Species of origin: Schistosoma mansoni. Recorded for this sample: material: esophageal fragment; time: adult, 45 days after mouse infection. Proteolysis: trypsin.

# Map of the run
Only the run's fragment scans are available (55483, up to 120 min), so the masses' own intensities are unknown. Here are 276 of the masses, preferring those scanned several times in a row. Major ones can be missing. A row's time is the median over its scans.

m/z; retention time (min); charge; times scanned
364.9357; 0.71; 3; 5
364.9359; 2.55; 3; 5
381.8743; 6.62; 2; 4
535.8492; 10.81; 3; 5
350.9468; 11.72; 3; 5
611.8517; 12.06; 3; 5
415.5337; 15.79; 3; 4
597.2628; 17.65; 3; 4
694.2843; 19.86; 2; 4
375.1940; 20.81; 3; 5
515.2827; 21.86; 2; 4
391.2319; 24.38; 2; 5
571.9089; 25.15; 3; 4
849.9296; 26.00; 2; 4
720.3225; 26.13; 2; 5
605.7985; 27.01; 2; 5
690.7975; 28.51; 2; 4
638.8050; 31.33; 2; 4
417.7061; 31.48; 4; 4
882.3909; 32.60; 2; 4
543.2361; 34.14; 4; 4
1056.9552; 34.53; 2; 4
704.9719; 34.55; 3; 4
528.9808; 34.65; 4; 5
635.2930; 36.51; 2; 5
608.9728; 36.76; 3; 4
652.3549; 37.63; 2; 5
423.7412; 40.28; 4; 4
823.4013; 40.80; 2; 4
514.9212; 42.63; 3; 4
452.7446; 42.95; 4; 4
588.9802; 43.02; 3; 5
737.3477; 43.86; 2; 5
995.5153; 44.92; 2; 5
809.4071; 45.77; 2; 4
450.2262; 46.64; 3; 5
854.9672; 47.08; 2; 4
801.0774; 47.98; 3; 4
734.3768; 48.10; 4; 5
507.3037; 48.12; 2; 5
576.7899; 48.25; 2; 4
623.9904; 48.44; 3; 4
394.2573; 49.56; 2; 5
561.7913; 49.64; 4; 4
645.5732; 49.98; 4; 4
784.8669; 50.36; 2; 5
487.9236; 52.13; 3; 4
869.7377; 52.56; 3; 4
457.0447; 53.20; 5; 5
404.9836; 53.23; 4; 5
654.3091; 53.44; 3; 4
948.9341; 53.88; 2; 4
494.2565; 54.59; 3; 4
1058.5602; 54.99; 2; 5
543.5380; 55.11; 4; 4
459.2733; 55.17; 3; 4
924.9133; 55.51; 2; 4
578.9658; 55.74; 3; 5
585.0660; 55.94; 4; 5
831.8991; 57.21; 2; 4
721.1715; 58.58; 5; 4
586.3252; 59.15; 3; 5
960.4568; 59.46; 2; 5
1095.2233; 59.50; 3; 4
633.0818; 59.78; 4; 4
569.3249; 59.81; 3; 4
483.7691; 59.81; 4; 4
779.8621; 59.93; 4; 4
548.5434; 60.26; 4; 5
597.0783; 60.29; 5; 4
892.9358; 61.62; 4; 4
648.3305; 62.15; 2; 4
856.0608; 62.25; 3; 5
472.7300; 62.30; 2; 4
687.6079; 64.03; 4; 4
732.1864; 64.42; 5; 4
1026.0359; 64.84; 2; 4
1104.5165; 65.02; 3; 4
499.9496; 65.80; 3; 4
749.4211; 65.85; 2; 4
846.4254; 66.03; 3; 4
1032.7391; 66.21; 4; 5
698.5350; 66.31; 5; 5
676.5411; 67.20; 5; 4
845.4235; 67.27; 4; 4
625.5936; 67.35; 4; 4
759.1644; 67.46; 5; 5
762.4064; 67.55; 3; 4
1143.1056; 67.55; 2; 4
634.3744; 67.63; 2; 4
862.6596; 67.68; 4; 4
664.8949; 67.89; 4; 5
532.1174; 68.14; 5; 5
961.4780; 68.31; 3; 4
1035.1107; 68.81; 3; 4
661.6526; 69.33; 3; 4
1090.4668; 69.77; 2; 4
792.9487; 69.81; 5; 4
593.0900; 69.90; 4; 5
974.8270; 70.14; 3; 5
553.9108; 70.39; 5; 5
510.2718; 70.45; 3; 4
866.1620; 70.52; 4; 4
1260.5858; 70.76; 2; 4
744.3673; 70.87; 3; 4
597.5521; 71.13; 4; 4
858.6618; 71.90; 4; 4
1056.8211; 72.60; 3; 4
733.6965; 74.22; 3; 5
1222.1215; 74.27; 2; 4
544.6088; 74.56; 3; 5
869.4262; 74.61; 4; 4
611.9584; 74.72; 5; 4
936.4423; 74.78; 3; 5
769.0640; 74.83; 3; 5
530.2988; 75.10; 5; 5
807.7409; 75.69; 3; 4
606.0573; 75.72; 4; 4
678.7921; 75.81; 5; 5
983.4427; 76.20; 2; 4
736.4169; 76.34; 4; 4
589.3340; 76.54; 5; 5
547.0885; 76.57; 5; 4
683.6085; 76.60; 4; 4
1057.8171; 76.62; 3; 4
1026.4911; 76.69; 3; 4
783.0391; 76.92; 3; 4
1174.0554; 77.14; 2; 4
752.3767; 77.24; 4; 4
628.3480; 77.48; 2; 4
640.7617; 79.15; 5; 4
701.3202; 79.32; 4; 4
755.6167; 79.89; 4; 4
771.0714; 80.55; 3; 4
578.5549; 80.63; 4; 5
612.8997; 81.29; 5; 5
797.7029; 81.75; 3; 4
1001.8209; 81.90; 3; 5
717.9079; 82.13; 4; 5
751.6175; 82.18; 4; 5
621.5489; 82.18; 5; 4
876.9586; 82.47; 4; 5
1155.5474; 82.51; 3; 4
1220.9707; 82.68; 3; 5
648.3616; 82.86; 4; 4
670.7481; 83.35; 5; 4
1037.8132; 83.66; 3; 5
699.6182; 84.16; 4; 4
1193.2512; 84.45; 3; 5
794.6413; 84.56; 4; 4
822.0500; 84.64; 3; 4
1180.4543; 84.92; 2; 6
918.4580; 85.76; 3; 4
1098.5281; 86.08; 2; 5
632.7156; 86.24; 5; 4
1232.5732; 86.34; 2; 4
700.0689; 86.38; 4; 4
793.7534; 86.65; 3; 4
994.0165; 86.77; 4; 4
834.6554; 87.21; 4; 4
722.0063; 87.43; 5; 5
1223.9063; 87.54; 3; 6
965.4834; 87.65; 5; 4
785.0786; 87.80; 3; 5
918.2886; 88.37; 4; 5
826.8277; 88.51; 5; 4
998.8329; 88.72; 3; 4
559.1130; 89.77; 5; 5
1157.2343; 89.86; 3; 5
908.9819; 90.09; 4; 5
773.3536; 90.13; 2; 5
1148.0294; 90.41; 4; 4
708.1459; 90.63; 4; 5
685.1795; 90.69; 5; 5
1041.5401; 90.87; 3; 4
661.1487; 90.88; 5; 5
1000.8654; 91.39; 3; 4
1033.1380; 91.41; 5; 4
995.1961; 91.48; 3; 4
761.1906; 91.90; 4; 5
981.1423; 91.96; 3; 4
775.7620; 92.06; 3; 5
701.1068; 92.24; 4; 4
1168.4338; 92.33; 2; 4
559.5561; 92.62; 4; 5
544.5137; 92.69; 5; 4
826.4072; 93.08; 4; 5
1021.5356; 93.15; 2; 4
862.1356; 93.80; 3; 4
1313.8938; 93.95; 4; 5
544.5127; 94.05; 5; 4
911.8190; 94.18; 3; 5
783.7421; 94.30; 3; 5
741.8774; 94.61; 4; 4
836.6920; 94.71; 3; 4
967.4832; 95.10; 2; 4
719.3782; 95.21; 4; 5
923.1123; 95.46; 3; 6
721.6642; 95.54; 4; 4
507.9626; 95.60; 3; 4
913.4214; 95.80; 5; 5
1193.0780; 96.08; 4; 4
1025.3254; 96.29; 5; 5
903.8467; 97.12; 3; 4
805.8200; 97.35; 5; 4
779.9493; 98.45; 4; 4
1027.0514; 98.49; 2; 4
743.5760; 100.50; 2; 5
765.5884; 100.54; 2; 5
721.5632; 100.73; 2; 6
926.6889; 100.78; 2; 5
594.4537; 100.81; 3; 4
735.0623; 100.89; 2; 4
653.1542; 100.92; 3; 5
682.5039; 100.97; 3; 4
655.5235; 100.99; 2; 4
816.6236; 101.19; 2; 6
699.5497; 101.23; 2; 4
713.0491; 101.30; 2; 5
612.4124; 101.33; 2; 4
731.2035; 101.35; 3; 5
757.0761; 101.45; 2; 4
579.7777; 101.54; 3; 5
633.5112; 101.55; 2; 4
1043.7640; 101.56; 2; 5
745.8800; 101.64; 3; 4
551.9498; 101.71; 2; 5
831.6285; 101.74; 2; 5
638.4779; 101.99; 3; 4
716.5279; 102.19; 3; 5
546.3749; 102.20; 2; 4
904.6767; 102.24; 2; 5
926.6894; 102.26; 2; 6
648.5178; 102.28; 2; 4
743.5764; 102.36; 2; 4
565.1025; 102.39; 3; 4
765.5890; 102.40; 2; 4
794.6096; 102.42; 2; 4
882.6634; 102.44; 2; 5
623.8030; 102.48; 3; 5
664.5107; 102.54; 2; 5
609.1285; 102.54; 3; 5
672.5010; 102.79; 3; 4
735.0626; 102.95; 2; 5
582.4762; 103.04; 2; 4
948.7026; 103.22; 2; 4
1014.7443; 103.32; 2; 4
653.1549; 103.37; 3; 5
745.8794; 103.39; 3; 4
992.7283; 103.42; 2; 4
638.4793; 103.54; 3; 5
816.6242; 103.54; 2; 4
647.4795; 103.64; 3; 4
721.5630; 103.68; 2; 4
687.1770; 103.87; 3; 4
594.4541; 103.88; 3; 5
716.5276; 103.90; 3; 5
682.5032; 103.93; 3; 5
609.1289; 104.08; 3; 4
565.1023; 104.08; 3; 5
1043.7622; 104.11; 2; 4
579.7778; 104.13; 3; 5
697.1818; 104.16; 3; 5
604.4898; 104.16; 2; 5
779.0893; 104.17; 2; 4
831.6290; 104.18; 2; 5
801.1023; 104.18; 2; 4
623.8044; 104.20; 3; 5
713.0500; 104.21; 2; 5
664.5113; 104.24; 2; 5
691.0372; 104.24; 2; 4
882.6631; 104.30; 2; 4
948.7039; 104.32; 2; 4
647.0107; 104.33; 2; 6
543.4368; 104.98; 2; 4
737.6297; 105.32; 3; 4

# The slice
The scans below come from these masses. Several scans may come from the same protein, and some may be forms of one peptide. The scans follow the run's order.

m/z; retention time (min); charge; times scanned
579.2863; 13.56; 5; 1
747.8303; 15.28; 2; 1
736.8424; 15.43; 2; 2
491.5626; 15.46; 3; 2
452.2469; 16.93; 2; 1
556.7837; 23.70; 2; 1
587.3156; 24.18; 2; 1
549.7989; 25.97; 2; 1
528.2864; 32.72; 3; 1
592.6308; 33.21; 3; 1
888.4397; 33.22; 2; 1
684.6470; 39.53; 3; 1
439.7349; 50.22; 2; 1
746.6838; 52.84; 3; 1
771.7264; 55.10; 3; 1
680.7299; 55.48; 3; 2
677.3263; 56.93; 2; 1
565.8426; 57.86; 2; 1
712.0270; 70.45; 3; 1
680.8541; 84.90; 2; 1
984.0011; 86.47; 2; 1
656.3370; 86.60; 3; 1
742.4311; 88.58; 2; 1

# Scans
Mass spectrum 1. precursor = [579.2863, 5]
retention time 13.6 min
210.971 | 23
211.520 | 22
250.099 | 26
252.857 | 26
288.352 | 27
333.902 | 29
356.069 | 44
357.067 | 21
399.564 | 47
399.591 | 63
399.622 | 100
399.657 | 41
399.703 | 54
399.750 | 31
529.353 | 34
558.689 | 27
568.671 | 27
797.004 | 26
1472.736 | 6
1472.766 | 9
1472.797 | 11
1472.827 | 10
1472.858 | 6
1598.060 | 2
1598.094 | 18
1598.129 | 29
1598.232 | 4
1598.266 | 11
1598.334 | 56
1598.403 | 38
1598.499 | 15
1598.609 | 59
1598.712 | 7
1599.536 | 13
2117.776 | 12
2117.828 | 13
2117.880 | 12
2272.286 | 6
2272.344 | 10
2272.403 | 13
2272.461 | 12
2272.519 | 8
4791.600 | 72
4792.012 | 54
Assignments: none
Top candidate: not identified

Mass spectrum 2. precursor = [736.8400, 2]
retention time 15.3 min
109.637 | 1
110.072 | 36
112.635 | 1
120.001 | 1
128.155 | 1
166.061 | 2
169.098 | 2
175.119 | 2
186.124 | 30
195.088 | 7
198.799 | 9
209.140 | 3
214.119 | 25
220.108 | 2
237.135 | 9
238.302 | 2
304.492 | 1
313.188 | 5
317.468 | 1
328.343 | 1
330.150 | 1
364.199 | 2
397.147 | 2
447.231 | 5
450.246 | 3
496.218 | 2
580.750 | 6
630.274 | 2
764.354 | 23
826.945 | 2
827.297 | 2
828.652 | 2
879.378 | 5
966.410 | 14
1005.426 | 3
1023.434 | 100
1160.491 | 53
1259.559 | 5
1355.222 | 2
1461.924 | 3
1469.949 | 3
Assignments: {"175.119": "y1", "447.231": "y4", "764.354": "y7", "879.378": "y8", "966.410": "y9", "1023.434": "y10", "1160.491": "y11", "580.750": "y11(2+)", "1259.559": "y12", "214.119": "b2", "313.188": "b3", "450.246": "b4", "1005.426": "y10-18", "186.124": "a2", "195.088": "int. HG", "209.140": "int. VH-28", "237.135": "int. VH", "397.147": "int. HGSD", "110.072": "imm H"}
Top candidate: NVVHGSDSTESANR 99%
Source protein: Nucleoside diphosphate kinase (Smp_092750, A0A3Q0KJ78)

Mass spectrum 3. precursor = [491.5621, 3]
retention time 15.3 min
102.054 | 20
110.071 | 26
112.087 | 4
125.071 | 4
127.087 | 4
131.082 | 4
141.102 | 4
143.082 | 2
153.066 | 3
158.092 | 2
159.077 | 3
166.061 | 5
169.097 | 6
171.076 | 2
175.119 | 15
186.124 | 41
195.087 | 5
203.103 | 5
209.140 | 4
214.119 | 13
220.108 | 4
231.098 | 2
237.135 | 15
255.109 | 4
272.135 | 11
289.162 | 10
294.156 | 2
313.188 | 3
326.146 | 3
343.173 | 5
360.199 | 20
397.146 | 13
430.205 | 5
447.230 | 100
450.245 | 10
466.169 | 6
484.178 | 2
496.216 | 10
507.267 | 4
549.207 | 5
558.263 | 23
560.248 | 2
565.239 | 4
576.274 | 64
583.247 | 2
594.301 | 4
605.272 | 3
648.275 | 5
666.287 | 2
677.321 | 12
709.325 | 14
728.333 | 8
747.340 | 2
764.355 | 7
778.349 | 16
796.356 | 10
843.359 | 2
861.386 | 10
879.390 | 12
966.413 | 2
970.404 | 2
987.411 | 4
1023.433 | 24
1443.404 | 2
Same neutral mass as scan 2, at another charge and at about the same time. The peaks in common include scan 2's b2, b3, b4, y1, y4, y7, y9 and y10.
Assignments: {"175.119": "y1", "289.162": "y2", "360.199": "y3", "447.230": "y4", "576.274": "y5", "677.321": "y6", "764.355": "y7", "966.413": "y9", "1023.433": "y10", "214.119": "b2", "313.188": "b3", "450.245": "b4", "507.267": "b5", "594.301": "b6", "709.325": "b7", "796.356": "b8", "158.092": "y1-17", "272.135": "y2-17", "343.173": "y3-17", "430.205": "y4-17", "558.263": "y5-18", "778.349": "b8-18", "186.124": "a2", "131.082": "int. SA-28", "159.077": "int. SA", "195.087": "int. HG", "203.103": "int. TE-28", "209.140": "int. VH-28", "231.098": "int. TE", "237.135": "int. VH", "294.156": "int. VHG", "397.146": "int. HGSD", "102.054": "imm E", "110.071": "imm H", "112.087": "imm R-17"}
Top candidate: NVVHGSDSTESANR 99%
Source protein: Nucleoside diphosphate kinase (Smp_092750, A0A3Q0KJ78)

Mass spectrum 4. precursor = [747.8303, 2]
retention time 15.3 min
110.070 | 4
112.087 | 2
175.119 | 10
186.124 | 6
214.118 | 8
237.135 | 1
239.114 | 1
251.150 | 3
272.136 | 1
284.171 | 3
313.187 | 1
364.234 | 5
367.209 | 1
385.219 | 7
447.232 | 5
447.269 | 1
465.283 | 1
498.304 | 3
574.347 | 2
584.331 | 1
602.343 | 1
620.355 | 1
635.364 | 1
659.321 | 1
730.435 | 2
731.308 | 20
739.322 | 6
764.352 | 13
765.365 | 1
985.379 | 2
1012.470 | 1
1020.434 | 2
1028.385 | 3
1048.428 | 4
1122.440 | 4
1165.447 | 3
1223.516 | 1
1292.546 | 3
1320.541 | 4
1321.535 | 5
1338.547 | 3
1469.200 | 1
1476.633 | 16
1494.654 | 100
Assignments: {"175.119": "y1", "447.232": "y4", "764.352": "y7", "214.118": "b2", "313.187": "b3", "731.308": "b7", "1048.428": "b10", "1320.541": "b13", "272.136": "y2-17", "1028.385": "y10-17", "1165.447": "y11-17", "186.124": "a2", "1020.434": "a10", "1292.546": "a13", "739.322": "precursor-17(2+)", "1494.654": "precursor", "110.070": "imm H", "112.087": "imm R-17", "1321.535": "b13+i"}
Top candidate: NVVHGSDSTESANR + a sodium ion in place of a proton (+21.982 Da) (site open) 40%
Source protein: Nucleoside diphosphate kinase (Smp_092750, A0A3Q0KJ78), if the peptide is right

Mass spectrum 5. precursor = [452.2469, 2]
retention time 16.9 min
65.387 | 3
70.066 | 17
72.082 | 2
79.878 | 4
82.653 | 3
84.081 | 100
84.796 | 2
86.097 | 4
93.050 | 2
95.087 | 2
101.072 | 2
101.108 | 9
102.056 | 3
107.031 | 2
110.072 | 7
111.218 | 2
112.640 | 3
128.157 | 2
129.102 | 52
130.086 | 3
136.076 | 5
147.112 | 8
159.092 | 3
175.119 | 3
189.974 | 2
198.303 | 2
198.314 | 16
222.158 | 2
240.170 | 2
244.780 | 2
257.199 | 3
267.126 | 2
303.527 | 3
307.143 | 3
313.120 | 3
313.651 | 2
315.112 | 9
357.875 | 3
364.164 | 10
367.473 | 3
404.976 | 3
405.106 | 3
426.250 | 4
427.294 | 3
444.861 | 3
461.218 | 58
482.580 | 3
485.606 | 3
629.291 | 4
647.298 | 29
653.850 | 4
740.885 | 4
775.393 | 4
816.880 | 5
Assignments: {"147.112": "y1", "307.143": "y2", "364.164": "y3", "461.218": "y4", "647.298": "y5", "775.393": "y6", "257.199": "b2", "129.102": "y1-18", "130.086": "y1-17", "240.170": "b2-17", "426.250": "b3-17", "101.108": "a1", "315.112": "int. PGC[Carbamidomethyl]", "70.066": "imm P", "84.081": "imm K-17", "159.092": "imm W"}
Top candidate: KKWPGC[Carbamidomethyl]K 99%
Source protein: Cathepsin B-like cysteine proteinase (P25792)

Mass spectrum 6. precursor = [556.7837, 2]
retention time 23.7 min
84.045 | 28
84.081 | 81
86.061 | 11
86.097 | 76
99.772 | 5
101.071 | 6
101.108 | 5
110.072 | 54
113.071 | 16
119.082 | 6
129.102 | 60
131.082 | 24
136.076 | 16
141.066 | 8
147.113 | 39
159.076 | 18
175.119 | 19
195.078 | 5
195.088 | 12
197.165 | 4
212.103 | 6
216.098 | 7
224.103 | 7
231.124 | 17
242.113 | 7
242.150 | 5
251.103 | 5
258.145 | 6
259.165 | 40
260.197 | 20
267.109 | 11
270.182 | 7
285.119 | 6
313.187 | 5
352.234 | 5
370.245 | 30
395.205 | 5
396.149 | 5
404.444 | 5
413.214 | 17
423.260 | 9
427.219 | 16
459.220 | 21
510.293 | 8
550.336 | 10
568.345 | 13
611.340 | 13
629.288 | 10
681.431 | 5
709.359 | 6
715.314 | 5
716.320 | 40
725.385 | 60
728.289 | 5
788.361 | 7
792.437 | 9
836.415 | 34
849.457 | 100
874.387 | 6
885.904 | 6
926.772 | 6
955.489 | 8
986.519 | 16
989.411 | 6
Assignments: {"147.113": "y1", "260.197": "y2", "423.260": "y3", "510.293": "y4", "611.340": "y5", "725.385": "y6", "159.076": "b2", "129.102": "y1-18", "836.415": "y7-17", "141.066": "b2-18", "242.113": "b3-18", "131.082": "a2", "84.045": "imm Q-17", "84.081": "imm K-17", "86.097": "imm L/I", "101.071": "imm Q", "101.108": "imm K", "136.076": "imm Y"}
Top candidate: GTTQNTSYLK 99%
Source protein: PID domain-containing protein (A0A3Q0KLQ8)

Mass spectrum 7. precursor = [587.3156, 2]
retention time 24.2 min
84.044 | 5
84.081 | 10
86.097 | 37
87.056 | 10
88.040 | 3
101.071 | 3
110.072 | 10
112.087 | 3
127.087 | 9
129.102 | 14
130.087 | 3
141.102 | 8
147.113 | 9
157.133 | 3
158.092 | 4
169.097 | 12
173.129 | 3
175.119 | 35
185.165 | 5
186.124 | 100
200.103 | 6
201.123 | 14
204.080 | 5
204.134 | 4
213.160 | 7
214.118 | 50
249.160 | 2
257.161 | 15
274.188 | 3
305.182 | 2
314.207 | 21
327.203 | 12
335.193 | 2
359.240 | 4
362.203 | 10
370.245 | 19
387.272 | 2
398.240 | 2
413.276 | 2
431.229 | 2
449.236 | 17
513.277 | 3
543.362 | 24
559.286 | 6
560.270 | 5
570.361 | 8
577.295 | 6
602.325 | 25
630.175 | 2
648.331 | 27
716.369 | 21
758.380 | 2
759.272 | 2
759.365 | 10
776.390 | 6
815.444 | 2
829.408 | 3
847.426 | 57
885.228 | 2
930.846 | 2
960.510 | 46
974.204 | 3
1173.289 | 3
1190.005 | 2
Assignments: {"147.113": "y1", "204.134": "y2", "305.182": "y3", "362.203": "y4", "449.236": "y5", "577.295": "y6", "648.331": "y7", "776.390": "y8", "847.426": "y9", "960.510": "y10", "214.118": "b2", "327.203": "b3", "398.240": "b4", "129.102": "y1-18", "130.087": "y1-17", "431.229": "y5-18", "559.286": "y6-18", "560.270": "y6-17", "758.380": "y8-18", "759.365": "y8-17", "87.056": "a1", "186.124": "a2", "370.245": "a4", "185.165": "int. VI-28", "200.103": "int. AQ", "213.160": "int. VI", "84.044": "imm Q-17", "84.081": "imm K-17", "86.097": "imm L/I", "101.071": "imm Q"}
Top candidate: NVIAQAQSGTGK 99%
Source protein: RNA helicase (A0A3Q0KS67)

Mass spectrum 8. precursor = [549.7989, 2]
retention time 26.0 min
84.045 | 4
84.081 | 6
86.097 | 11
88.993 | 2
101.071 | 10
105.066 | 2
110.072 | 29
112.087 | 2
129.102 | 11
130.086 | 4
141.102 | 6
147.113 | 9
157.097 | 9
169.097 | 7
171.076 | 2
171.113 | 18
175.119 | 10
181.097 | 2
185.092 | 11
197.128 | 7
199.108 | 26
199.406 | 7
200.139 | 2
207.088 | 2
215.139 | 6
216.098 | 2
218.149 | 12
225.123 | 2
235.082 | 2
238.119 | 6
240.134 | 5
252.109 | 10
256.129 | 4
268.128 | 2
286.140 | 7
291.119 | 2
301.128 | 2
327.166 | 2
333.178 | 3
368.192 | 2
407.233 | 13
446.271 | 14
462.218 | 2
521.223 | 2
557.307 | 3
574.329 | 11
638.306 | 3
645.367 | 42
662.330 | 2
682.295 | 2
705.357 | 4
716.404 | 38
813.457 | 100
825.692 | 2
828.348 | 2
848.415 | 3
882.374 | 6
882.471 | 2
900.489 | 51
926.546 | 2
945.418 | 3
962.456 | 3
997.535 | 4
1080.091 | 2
Assignments: {"175.119": "y1", "446.271": "y4", "574.329": "y5", "645.367": "y6", "716.404": "y7", "813.457": "y8", "407.233": "y8(2+)", "900.489": "y9", "997.535": "y10", "199.108": "b2", "286.140": "b3", "557.307": "y5-17", "882.471": "y9-18", "181.097": "b2-18", "268.128": "b3-18", "171.113": "a2", "141.102": "int. PA-28", "157.097": "int. PS-28", "169.097": "int. PA", "185.092": "int. PS", "216.098": "int. QS", "238.119": "int. SPA-18", "240.134": "int. PAA", "256.129": "int. SPA", "327.166": "int. SPAA", "368.192": "int. PAAQ", "84.045": "imm Q-17", "86.097": "imm L/I", "101.071": "imm Q", "112.087": "imm R-17"}
Top candidate: TPSPAAQSALR 99%
Source protein: Putative 40s ribosomal protein S14 (G4VHS0)
Further peaks fit a co-eluting peptide: HNWTVEDAK, 2+, precursor 550.26. Ions: y1 147.113, y2 218.149, b2 252.109, y3 333.178, y4 462.218, b5 638.306, y6 662.330, y7 848.415, b7 882.374, y8 962.456

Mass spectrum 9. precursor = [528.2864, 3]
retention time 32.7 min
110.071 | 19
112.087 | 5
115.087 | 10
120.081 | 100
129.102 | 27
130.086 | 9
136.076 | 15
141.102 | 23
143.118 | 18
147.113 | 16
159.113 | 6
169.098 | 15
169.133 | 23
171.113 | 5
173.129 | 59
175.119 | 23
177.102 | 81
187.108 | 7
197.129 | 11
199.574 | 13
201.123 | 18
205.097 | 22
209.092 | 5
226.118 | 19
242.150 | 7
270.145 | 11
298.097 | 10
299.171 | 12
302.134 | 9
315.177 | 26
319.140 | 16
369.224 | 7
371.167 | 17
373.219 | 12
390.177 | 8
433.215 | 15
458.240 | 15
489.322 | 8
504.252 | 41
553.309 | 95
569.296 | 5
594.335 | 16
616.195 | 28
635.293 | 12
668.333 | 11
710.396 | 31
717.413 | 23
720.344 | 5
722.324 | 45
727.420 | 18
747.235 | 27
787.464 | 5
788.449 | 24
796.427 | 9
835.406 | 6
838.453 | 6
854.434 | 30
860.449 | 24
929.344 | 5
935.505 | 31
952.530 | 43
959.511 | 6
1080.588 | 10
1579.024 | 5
Assignments: {"175.119": "y1", "373.219": "y3", "727.420": "y6", "952.530": "y8", "1080.588": "y9", "205.097": "b2", "319.140": "b3", "390.177": "b4", "710.396": "y6-17", "838.453": "y7-17", "935.505": "y8-17", "177.102": "a2", "299.171": "int. NAL", "553.309": "int. PTRPT", "112.087": "imm R-17", "120.081": "imm F"}
Top candidate: GFNALQPQPTRPTR 99%
Source protein: Branchpoint-bridging protein (G4VNH1)

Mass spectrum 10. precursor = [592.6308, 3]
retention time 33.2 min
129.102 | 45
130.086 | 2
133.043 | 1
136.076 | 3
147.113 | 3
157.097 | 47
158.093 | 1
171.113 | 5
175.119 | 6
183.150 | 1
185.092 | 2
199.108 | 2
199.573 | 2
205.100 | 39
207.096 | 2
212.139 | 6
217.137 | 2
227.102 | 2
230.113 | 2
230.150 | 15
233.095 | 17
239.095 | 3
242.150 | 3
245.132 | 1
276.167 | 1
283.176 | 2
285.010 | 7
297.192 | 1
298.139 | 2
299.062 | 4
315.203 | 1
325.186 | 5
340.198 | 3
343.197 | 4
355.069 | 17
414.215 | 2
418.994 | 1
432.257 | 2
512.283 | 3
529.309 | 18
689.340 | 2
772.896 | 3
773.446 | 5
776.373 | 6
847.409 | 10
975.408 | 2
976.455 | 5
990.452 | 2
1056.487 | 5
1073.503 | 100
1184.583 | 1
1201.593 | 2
Assignments: {"175.119": "y1", "432.257": "y4", "529.309": "y5", "689.340": "y6", "776.373": "y7", "847.409": "y8", "976.455": "y9", "1073.503": "y10", "1201.593": "y11", "233.095": "b2", "158.093": "y1-17", "512.283": "y5-17", "1056.487": "y10-17", "1184.583": "y11-17", "205.100": "a2", "171.113": "int. LG", "199.108": "int. PE-28", "212.139": "int. TK-18", "217.137": "int. ML-28", "227.102": "int. PE", "230.113": "int. GAT", "230.150": "int. TK", "242.150": "int. LGA", "245.132": "int. ML", "298.139": "int. PEA", "343.197": "int. LGAT", "133.043": "imm C(cam)"}
Top candidate: TMLGATKPEASC[Carbamidomethyl]PGSIR 99%
Source protein: Nucleoside diphosphate kinase (Smp_092750, A0A3Q0KJ78)

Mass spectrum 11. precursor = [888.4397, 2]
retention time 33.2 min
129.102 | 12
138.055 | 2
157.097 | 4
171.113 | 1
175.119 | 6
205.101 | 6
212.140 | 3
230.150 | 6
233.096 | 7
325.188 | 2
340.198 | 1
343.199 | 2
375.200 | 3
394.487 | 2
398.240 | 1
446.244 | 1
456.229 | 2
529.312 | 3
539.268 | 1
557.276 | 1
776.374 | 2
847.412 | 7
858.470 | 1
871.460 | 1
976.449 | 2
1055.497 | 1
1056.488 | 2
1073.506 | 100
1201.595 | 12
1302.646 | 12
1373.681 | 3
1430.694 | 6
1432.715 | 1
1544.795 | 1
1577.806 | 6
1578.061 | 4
The same neutral mass as scan 10, at another charge and at about the same time. The peaks in common include that scan's b2, y1, y5, y7, y8, y9, y10 and y11.
Assignments: {"175.119": "y1", "529.312": "y5", "776.374": "y7", "847.412": "y8", "976.449": "y9", "1073.506": "y10", "1201.595": "y11", "1302.646": "y12", "1373.681": "y13", "1430.694": "y14", "233.096": "b2", "1055.497": "y10-18", "1056.488": "y10-17", "456.229": "b5-18", "557.276": "b6-18", "205.101": "a2", "171.113": "int. LG", "212.140": "int. TK-18", "230.150": "int. TK", "343.199": "int. LGAT", "398.240": "int. ATKP"}
Top candidate: TMLGATKPEASC[Carbamidomethyl]PGSIR 99%
Source protein: Nucleoside diphosphate kinase (Smp_092750, A0A3Q0KJ78)

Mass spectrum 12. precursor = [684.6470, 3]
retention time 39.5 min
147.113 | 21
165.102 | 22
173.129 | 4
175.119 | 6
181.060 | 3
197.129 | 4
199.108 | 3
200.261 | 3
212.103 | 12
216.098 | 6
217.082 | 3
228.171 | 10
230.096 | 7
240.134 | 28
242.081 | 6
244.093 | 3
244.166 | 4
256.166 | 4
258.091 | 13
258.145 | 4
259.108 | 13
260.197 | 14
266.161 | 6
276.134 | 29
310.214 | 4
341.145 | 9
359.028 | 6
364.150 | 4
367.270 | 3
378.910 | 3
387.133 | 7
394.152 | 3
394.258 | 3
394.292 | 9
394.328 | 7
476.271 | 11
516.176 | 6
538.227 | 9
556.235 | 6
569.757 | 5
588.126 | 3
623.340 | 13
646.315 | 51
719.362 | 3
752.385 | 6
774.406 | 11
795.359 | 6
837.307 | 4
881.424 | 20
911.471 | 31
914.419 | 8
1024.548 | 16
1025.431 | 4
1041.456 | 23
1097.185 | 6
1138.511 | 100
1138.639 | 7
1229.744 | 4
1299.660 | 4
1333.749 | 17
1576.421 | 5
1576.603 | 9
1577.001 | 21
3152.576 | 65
Assignments: {"147.113": "y1", "260.197": "y2", "476.271": "y4", "623.340": "y5", "752.385": "y6", "881.424": "y7", "1041.456": "y8", "1138.511": "y9", "569.757": "y9(2+)", "258.145": "b2", "914.419": "b8", "240.134": "b2-18", "795.359": "b7-18", "341.145": "int. PNE", "364.150": "int. EFS", "387.133": "int. PC[Carbamidomethyl]E", "516.176": "int. PC[Carbamidomethyl]EE", "556.235": "int. PNENT"}
Top candidate: EKPNENTTPC[Carbamidomethyl]EEFSELK 99%
Source protein: DUF2013 domain-containing protein (A0A3Q0KL88)

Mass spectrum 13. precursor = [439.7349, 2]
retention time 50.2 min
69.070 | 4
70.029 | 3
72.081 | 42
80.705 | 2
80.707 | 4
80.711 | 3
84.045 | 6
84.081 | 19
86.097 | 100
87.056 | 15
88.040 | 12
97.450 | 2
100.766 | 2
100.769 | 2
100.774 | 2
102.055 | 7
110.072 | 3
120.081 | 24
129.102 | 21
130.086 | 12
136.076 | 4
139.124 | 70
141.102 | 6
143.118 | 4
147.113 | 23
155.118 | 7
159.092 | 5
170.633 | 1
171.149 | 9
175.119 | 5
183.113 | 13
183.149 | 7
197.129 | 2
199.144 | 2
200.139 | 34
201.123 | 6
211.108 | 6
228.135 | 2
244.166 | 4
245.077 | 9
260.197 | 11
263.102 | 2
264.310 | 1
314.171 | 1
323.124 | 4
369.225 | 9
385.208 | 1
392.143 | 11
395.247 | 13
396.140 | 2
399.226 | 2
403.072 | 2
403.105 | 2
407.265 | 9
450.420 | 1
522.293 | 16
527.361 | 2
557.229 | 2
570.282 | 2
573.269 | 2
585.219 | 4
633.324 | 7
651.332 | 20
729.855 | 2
Assignments: {"147.113": "y1", "260.197": "y2", "407.265": "y3", "522.293": "y4", "651.332": "y5", "228.135": "b2", "129.102": "y1-18", "130.086": "y1-17", "633.324": "y5-18", "211.108": "b2-17", "87.056": "a1", "200.139": "a2", "245.077": "int. ED", "263.102": "int. DF", "392.143": "int. EDF", "84.045": "imm E-18", "84.081": "imm K-17", "86.097": "imm L/I", "88.040": "imm D", "102.055": "imm E", "120.081": "imm F"}
Top candidate: NLEDFIK 98%
Source protein: DUF2013 domain-containing protein (A0A3Q0KL88)

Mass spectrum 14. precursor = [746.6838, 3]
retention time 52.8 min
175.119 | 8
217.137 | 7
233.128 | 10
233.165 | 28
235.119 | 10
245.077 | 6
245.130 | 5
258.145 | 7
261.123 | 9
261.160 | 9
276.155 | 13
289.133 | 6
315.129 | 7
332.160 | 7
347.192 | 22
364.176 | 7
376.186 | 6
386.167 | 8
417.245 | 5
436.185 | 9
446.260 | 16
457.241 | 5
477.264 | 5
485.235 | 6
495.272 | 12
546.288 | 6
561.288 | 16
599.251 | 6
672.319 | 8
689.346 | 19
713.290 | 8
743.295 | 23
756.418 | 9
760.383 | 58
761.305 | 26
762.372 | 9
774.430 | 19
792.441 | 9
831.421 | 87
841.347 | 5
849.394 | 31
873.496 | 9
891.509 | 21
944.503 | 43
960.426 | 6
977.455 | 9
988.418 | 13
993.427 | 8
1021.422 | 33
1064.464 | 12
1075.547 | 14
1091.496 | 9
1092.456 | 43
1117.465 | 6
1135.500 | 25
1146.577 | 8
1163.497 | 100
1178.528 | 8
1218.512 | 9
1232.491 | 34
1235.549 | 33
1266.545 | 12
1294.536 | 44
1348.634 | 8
Assignments: {"276.155": "y2", "347.192": "y3", "446.260": "y4", "561.288": "y5", "689.346": "y6", "760.383": "y7", "831.421": "y8", "944.503": "y9", "1075.547": "y10", "1146.577": "y11", "761.305": "b7", "1021.422": "b9", "1092.456": "b10", "1163.497": "b11", "1294.536": "b12", "258.145": "y2-18", "672.319": "y6-17", "743.295": "b7-18", "993.427": "a9", "1064.464": "a10", "1135.500": "a11", "1266.545": "a12", "217.137": "int. ML-28", "233.128": "int. PY-28", "245.077": "int. DE", "245.130": "int. ML", "261.123": "int. PY", "315.129": "int. AQD", "332.160": "int. PYA", "386.167": "int. AAQD"}
Top candidate: ADRDESSPYAAMLAAQDVAEK 99%
Source protein: Putative 40s ribosomal protein S14 (G4VHS0)
Further peaks fit a co-eluting peptide: HPFIPVTVIGSNQSSEELER, 3+, precursor 747.05. Ions: y1 175.119, b2 235.119, y3 417.245, b4 495.272, y4 546.288, b7 792.441, y7 849.394, b8 891.509, y8 977.455, y9 1091.496, y10 1178.528, y11 1235.549, y12 1348.634

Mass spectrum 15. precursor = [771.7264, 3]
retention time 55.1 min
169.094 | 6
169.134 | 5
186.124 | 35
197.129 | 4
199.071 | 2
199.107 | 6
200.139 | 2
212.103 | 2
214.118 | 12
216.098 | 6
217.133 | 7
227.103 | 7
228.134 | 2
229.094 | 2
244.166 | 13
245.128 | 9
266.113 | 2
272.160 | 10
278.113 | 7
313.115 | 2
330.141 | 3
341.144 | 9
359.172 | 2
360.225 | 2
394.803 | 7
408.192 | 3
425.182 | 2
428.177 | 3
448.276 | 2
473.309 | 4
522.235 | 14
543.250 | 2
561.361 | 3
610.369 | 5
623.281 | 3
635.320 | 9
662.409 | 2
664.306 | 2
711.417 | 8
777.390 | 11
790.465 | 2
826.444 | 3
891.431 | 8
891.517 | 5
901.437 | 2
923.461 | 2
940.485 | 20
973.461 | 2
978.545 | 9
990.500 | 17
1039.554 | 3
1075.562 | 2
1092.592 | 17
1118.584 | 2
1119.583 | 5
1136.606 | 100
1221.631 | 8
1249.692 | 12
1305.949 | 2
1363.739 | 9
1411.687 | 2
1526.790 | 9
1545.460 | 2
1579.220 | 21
Assignments: {"360.225": "y3", "473.309": "y4", "610.369": "y5", "711.417": "y6", "826.444": "y7", "940.485": "y8", "1039.554": "y9", "1136.606": "y10", "1249.692": "y11", "1363.739": "y12", "1526.790": "y13", "214.118": "b2", "543.250": "b5", "923.461": "y8-17", "1119.583": "y10-17", "623.281": "b6-17", "186.124": "a2", "169.134": "int. PV-28", "197.129": "int. PV", "200.139": "int. NL-28", "212.103": "int. NP", "216.098": "int. TN", "217.133": "int. PF-28", "228.134": "int. NL", "229.094": "int. NN", "245.128": "int. PF", "278.113": "int. YN", "330.141": "int. TNN", "359.172": "int. NPF", "408.192": "int. PFY", "425.182": "int. FYN", "522.235": "int. NPFY", "635.320": "int. PFYNL", "664.306": "int. PVNDTH"}
Top candidate: NVTNNPFYNLPVNDTHLNVK 99%
Source protein: PID domain-containing protein (A0A3Q0KLQ8)

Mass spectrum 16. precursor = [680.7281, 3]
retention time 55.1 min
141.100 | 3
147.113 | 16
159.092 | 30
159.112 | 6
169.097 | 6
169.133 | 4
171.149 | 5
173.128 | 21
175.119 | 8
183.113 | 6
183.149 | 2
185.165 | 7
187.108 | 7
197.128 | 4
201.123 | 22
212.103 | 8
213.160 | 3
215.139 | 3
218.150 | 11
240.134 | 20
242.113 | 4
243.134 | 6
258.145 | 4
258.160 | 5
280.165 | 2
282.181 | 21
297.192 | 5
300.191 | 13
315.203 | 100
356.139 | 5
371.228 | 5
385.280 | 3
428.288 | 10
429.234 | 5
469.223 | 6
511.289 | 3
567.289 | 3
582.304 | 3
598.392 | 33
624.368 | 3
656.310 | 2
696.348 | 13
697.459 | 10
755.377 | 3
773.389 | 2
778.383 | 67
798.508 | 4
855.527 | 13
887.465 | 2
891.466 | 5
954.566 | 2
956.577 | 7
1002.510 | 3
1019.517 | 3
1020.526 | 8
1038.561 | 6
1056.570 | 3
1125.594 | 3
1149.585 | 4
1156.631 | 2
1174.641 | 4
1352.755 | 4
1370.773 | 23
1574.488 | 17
Assignments: {"147.113": "y1", "218.150": "y2", "315.203": "y3", "428.288": "y4", "598.392": "y6", "697.459": "y7", "798.508": "y8", "855.527": "y9", "956.577": "y10", "1174.641": "y12", "1370.773": "y14", "201.123": "b2", "300.191": "b3", "297.192": "y3-18", "1156.631": "y12-18", "1352.755": "y14-18", "183.113": "b2-18", "282.181": "b3-18", "173.128": "a2", "159.112": "int. SV-28", "169.097": "int. PA", "169.133": "int. PV-28", "185.165": "int. VI-28", "187.108": "int. SV", "197.128": "int. PV", "213.160": "int. VI", "215.139": "int. IE-28", "240.134": "int. EK-18", "243.134": "int. IE", "258.145": "int. EK", "371.228": "int. IEK", "429.234": "int. SVIE"}
Top candidate: ISVIEKPVSMTGTVGLIPAK 99%
Source protein: DUF2013 domain-containing protein (A0A3Q0KL88)
Further peaks fit a co-eluting peptide: SMHLLNPNLQIPNGYATR, 3+, precursor 680.35. Ions: y1 175.119, b3 356.139, b4 469.223, y5 567.289, b5 582.304, b6 696.348, y7 778.383, y8 891.466, b9 1020.526

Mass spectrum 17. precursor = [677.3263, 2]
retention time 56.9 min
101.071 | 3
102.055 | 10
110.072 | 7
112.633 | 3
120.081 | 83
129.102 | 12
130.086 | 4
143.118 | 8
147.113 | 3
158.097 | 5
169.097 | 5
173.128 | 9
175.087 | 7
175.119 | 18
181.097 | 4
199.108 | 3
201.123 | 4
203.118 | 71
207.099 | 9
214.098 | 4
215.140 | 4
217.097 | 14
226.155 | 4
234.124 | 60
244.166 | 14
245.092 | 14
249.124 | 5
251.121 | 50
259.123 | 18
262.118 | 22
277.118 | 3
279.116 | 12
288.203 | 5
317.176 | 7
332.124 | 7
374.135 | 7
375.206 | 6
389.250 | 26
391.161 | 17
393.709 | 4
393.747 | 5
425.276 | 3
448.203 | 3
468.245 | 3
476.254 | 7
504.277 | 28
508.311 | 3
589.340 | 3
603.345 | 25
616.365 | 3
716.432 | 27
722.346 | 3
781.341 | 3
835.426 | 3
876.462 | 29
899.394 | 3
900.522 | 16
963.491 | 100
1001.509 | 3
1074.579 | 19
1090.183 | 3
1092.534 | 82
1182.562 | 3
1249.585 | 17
Assignments: {"175.119": "y1", "288.203": "y2", "389.250": "y3", "504.277": "y4", "603.345": "y5", "716.432": "y6", "876.462": "y7", "963.491": "y8", "1092.534": "y9", "262.118": "b2", "391.161": "b3", "245.092": "b2-17", "374.135": "b3-17", "234.124": "a2", "215.140": "int. TI", "249.124": "int. FE-28", "277.118": "int. FE", "102.055": "imm E", "120.081": "imm F"}
Top candidate: NFESC[Carbamidomethyl]LVDTIR 99%
Source protein: DUF2013 domain-containing protein (A0A3Q0KL88)
Further peaks fit a co-eluting peptide: FMSSPTLLTMPK, 2+, precursor 676.85. Ions: y1 147.113, y2 244.166, b2 279.116, y3 375.206, y4 476.254, y5 589.340, y8 900.522, y10 1074.579

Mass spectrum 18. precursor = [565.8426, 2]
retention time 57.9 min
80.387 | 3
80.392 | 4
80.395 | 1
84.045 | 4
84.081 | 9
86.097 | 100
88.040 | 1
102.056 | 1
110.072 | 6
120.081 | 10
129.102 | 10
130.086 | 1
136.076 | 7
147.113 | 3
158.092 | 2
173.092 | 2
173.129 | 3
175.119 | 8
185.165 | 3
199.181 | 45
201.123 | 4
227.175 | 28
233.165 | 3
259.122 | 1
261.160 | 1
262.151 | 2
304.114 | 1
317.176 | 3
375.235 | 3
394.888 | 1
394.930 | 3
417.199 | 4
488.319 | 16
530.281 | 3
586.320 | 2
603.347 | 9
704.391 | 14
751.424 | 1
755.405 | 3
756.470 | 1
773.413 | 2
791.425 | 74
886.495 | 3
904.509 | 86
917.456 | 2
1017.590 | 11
Assignments: {"175.119": "y1", "262.151": "y2", "375.235": "y3", "488.319": "y4", "603.347": "y5", "704.391": "y6", "791.425": "y7", "904.509": "y8", "1017.590": "y9", "227.175": "b2", "158.092": "y1-17", "586.320": "y5-17", "773.413": "y7-18", "886.495": "y8-18", "199.181": "a2", "173.129": "int. IS-28", "201.123": "int. IS", "304.114": "int. STD", "417.199": "int. ISTD", "86.097": "imm L/I", "88.040": "imm D"}
Top candidate: ILISTDLLSR 99%
Source protein: RNA helicase (A0A3Q0KS67)

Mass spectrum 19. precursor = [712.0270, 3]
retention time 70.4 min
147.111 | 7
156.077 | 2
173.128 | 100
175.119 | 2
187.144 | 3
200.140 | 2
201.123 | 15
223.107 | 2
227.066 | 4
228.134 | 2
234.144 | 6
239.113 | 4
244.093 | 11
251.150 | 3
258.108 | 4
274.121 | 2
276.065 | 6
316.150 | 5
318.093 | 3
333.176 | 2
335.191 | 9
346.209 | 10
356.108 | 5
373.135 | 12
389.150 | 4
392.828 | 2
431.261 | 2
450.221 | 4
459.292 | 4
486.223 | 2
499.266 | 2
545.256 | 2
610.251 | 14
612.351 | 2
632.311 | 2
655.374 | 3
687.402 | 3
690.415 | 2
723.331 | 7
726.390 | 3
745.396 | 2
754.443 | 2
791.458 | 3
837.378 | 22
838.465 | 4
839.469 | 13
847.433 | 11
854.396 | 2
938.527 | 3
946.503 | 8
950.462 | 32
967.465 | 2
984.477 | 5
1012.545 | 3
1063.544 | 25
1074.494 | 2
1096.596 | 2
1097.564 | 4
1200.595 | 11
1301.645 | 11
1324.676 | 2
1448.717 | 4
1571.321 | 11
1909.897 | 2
Assignments: {"147.111": "y1", "234.144": "y2", "335.191": "y3", "450.221": "y4", "610.251": "y5", "723.331": "y6", "837.378": "y7", "950.462": "y8", "1063.544": "y9", "1200.595": "y10", "1301.645": "y11", "1448.717": "y12", "967.465": "y16(2+)", "201.123": "b2", "316.150": "b3", "173.128": "a2", "200.140": "int. IN-28", "228.134": "int. IN", "239.113": "int. TH", "244.093": "int. DQ", "251.150": "int. HL", "258.108": "int. QE", "274.121": "int. LC[Carbamidomethyl]", "276.065": "int. C[Carbamidomethyl]D", "373.135": "int. DQE", "389.150": "int. LC[Carbamidomethyl]D", "499.266": "int. LFTH"}
Top candidate: SLDQELFTHLINLC[Carbamidomethyl]DTSK 90%
Source protein: DUF2013 domain-containing protein (A0A3Q0KL88)
Further peaks fit a co-eluting peptide: ITESGGLVSDDIVC[Carbamidomethyl]DLIAQK, 3+, precursor 711.70. Ions: y3 346.209, y4 459.292, b6 545.256, y6 687.402, y7 847.433, y8 946.503, b11 1074.494

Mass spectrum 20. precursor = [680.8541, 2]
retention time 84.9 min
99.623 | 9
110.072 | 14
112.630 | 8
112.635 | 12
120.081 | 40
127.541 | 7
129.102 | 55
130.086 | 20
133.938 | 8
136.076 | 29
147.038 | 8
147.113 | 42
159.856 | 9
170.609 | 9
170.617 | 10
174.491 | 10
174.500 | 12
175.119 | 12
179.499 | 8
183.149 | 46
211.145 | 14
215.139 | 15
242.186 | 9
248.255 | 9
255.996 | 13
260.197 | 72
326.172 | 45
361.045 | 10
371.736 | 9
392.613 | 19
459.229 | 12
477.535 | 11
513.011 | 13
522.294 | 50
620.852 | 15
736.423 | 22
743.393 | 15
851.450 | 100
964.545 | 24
Assignments: {"147.113": "y1", "260.197": "y2", "522.294": "y4", "736.423": "y6", "851.450": "y7", "964.545": "y8", "129.102": "y1-18", "130.086": "y1-17", "242.186": "y2-18", "183.149": "int. PL-28", "211.145": "int. PL", "215.139": "int. TI", "326.172": "int. PLD", "120.081": "imm F"}
Top candidate: [Gln->pyro-Glu]-QTSPLDTIFDIK 99%
Source protein: PID domain-containing protein (A0A3Q0KLQ8)

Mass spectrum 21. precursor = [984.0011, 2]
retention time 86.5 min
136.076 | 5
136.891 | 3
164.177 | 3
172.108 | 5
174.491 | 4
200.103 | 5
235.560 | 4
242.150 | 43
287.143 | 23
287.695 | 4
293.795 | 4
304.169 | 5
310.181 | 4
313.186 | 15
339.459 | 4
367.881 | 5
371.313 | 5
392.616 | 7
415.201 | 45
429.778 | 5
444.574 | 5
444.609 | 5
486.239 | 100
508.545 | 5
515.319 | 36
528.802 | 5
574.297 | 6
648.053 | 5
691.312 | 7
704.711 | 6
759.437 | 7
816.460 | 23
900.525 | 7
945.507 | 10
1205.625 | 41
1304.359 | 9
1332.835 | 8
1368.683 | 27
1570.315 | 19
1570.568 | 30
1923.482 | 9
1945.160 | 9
Assignments: {"515.319": "y5", "759.437": "y7", "816.460": "y8", "945.507": "y9", "1205.625": "y11", "1368.683": "y12", "287.143": "b2", "415.201": "b3", "486.239": "b4", "172.108": "int. QA-28", "200.103": "int. QA", "242.150": "int. LQ", "313.186": "int. LQA", "691.312": "int. PYEGPF", "136.076": "imm Y"}
Top candidate: [Acetyl]-MLQAIYPYEGPFPGTLK 99%
Source protein: DUF2013 domain-containing protein (A0A3Q0KL88)

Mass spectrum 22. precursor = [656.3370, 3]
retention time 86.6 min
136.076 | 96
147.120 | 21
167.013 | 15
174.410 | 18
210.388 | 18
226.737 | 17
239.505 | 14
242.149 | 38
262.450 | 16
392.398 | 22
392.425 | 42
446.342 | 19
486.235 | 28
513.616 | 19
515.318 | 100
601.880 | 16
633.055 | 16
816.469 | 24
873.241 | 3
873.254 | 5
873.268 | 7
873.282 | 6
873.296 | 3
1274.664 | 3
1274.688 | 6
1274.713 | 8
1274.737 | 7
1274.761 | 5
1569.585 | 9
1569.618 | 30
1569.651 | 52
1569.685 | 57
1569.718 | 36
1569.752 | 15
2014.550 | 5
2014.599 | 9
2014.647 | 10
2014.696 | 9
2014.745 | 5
Same neutral mass as scan 21, in a different charge state and at about the same time. Shared peaks include scan 21's b4, y5 and y8.
Assignments: {"515.318": "y5", "816.469": "y8", "486.235": "b4", "136.076": "imm Y"}
Top candidate: [Acetyl]-MLQAIYPYEGPFPGTLK 60%
Source protein: DUF2013 domain-containing protein (A0A3Q0KL88), if the peptide is right

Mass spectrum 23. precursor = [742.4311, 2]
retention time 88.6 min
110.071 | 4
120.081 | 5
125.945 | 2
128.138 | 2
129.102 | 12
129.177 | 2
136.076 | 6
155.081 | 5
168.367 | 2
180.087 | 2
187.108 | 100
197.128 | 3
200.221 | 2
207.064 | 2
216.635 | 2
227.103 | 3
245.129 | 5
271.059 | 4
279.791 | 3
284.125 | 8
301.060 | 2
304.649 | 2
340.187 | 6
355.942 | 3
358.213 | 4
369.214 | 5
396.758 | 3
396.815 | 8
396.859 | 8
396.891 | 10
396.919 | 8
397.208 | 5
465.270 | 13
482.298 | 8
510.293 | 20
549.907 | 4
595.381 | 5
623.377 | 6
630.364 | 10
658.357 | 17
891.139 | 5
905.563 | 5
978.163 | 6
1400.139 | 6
Assignments: none
Top candidate: not identified

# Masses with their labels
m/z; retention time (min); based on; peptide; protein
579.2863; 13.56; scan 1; not assigned; -
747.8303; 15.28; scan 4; NVVHGSDSTESANR with a sodium ion in place of a proton (+21.982 Da) (unlocalised) (only a guess); Smp_092750, if the peptide is right
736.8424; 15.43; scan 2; NVVHGSDSTESANR; Smp_092750
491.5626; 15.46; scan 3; NVVHGSDSTESANR; Smp_092750
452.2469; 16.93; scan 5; KKWPGC[Carbamidomethyl]K; Cathepsin B-like cysteine proteinase (P25792)
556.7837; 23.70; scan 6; GTTQNTSYLK; PID domain-containing protein (A0A3Q0KLQ8)
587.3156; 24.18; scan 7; NVIAQAQSGTGK; RNA helicase (A0A3Q0KS67)
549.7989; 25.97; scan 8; TPSPAAQSALR; Putative 40s ribosomal protein S14 (G4VHS0)
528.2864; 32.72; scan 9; GFNALQPQPTRPTR; Branchpoint-bridging protein (G4VNH1)
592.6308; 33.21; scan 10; TMLGATKPEASC[Carbamidomethyl]PGSIR; Smp_092750
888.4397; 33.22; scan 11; TMLGATKPEASC[Carbamidomethyl]PGSIR; Smp_092750
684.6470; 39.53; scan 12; EKPNENTTPC[Carbamidomethyl]EEFSELK; DUF2013 domain-containing protein (A0A3Q0KL88)
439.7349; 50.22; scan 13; NLEDFIK; DUF2013 domain-containing protein (A0A3Q0KL88)
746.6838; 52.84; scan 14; ADRDESSPYAAMLAAQDVAEK; Putative 40s ribosomal protein S14 (G4VHS0)
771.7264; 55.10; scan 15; NVTNNPFYNLPVNDTHLNVK; PID domain-containing protein (A0A3Q0KLQ8)
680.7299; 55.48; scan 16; ISVIEKPVSMTGTVGLIPAK; DUF2013 domain-containing protein (A0A3Q0KL88)
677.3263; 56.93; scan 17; NFESC[Carbamidomethyl]LVDTIR; DUF2013 domain-containing protein (A0A3Q0KL88)
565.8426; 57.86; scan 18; ILISTDLLSR; RNA helicase (A0A3Q0KS67)
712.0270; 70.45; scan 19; SLDQELFTHLINLC[Carbamidomethyl]DTSK; DUF2013 domain-containing protein (A0A3Q0KL88)
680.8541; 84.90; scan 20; [Gln->pyro-Glu]-QTSPLDTIFDIK; PID domain-containing protein (A0A3Q0KLQ8)
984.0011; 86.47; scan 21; [Acetyl]-MLQAIYPYEGPFPGTLK; DUF2013 domain-containing protein (A0A3Q0KL88)
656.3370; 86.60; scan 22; [Acetyl]-MLQAIYPYEGPFPGTLK (uncertain); DUF2013 domain-containing protein (A0A3Q0KL88), if the peptide is right
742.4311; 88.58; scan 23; not assigned; -

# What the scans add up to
- Scans 2, 3, 10 and 11: 2 peptides of Nucleoside diphosphate kinase (Smp_092750, A0A3Q0KJ78). These scans cover residues 80-96 and 106-119 of its 143 residues. Scan 4 may belong here too.
- Scans 6, 15 and 20: 3 peptides of PID domain-containing protein (A0A3Q0KLQ8). These scans cover residues 303-312 and 364-395 of its 398 residues.
- Scans 7 and 18: 2 peptides of RNA helicase (A0A3Q0KS67). These scans cover residues 55-66 and 308-317 of its 389 residues.
- Scans 8 and 14: 2 peptides of Putative 40s ribosomal protein S14 (G4VHS0). These scans cover residues 65-85 and 108-118 of its 152 residues.
- Scans 12, 13, 16, 17, 19 and 21: 6 peptides of DUF2013 domain-containing protein (A0A3Q0KL88). These scans cover residues 1-17, 98-134, 142-152, 352-369 and 510-516 of its 676 residues. Scan 22 may belong here too.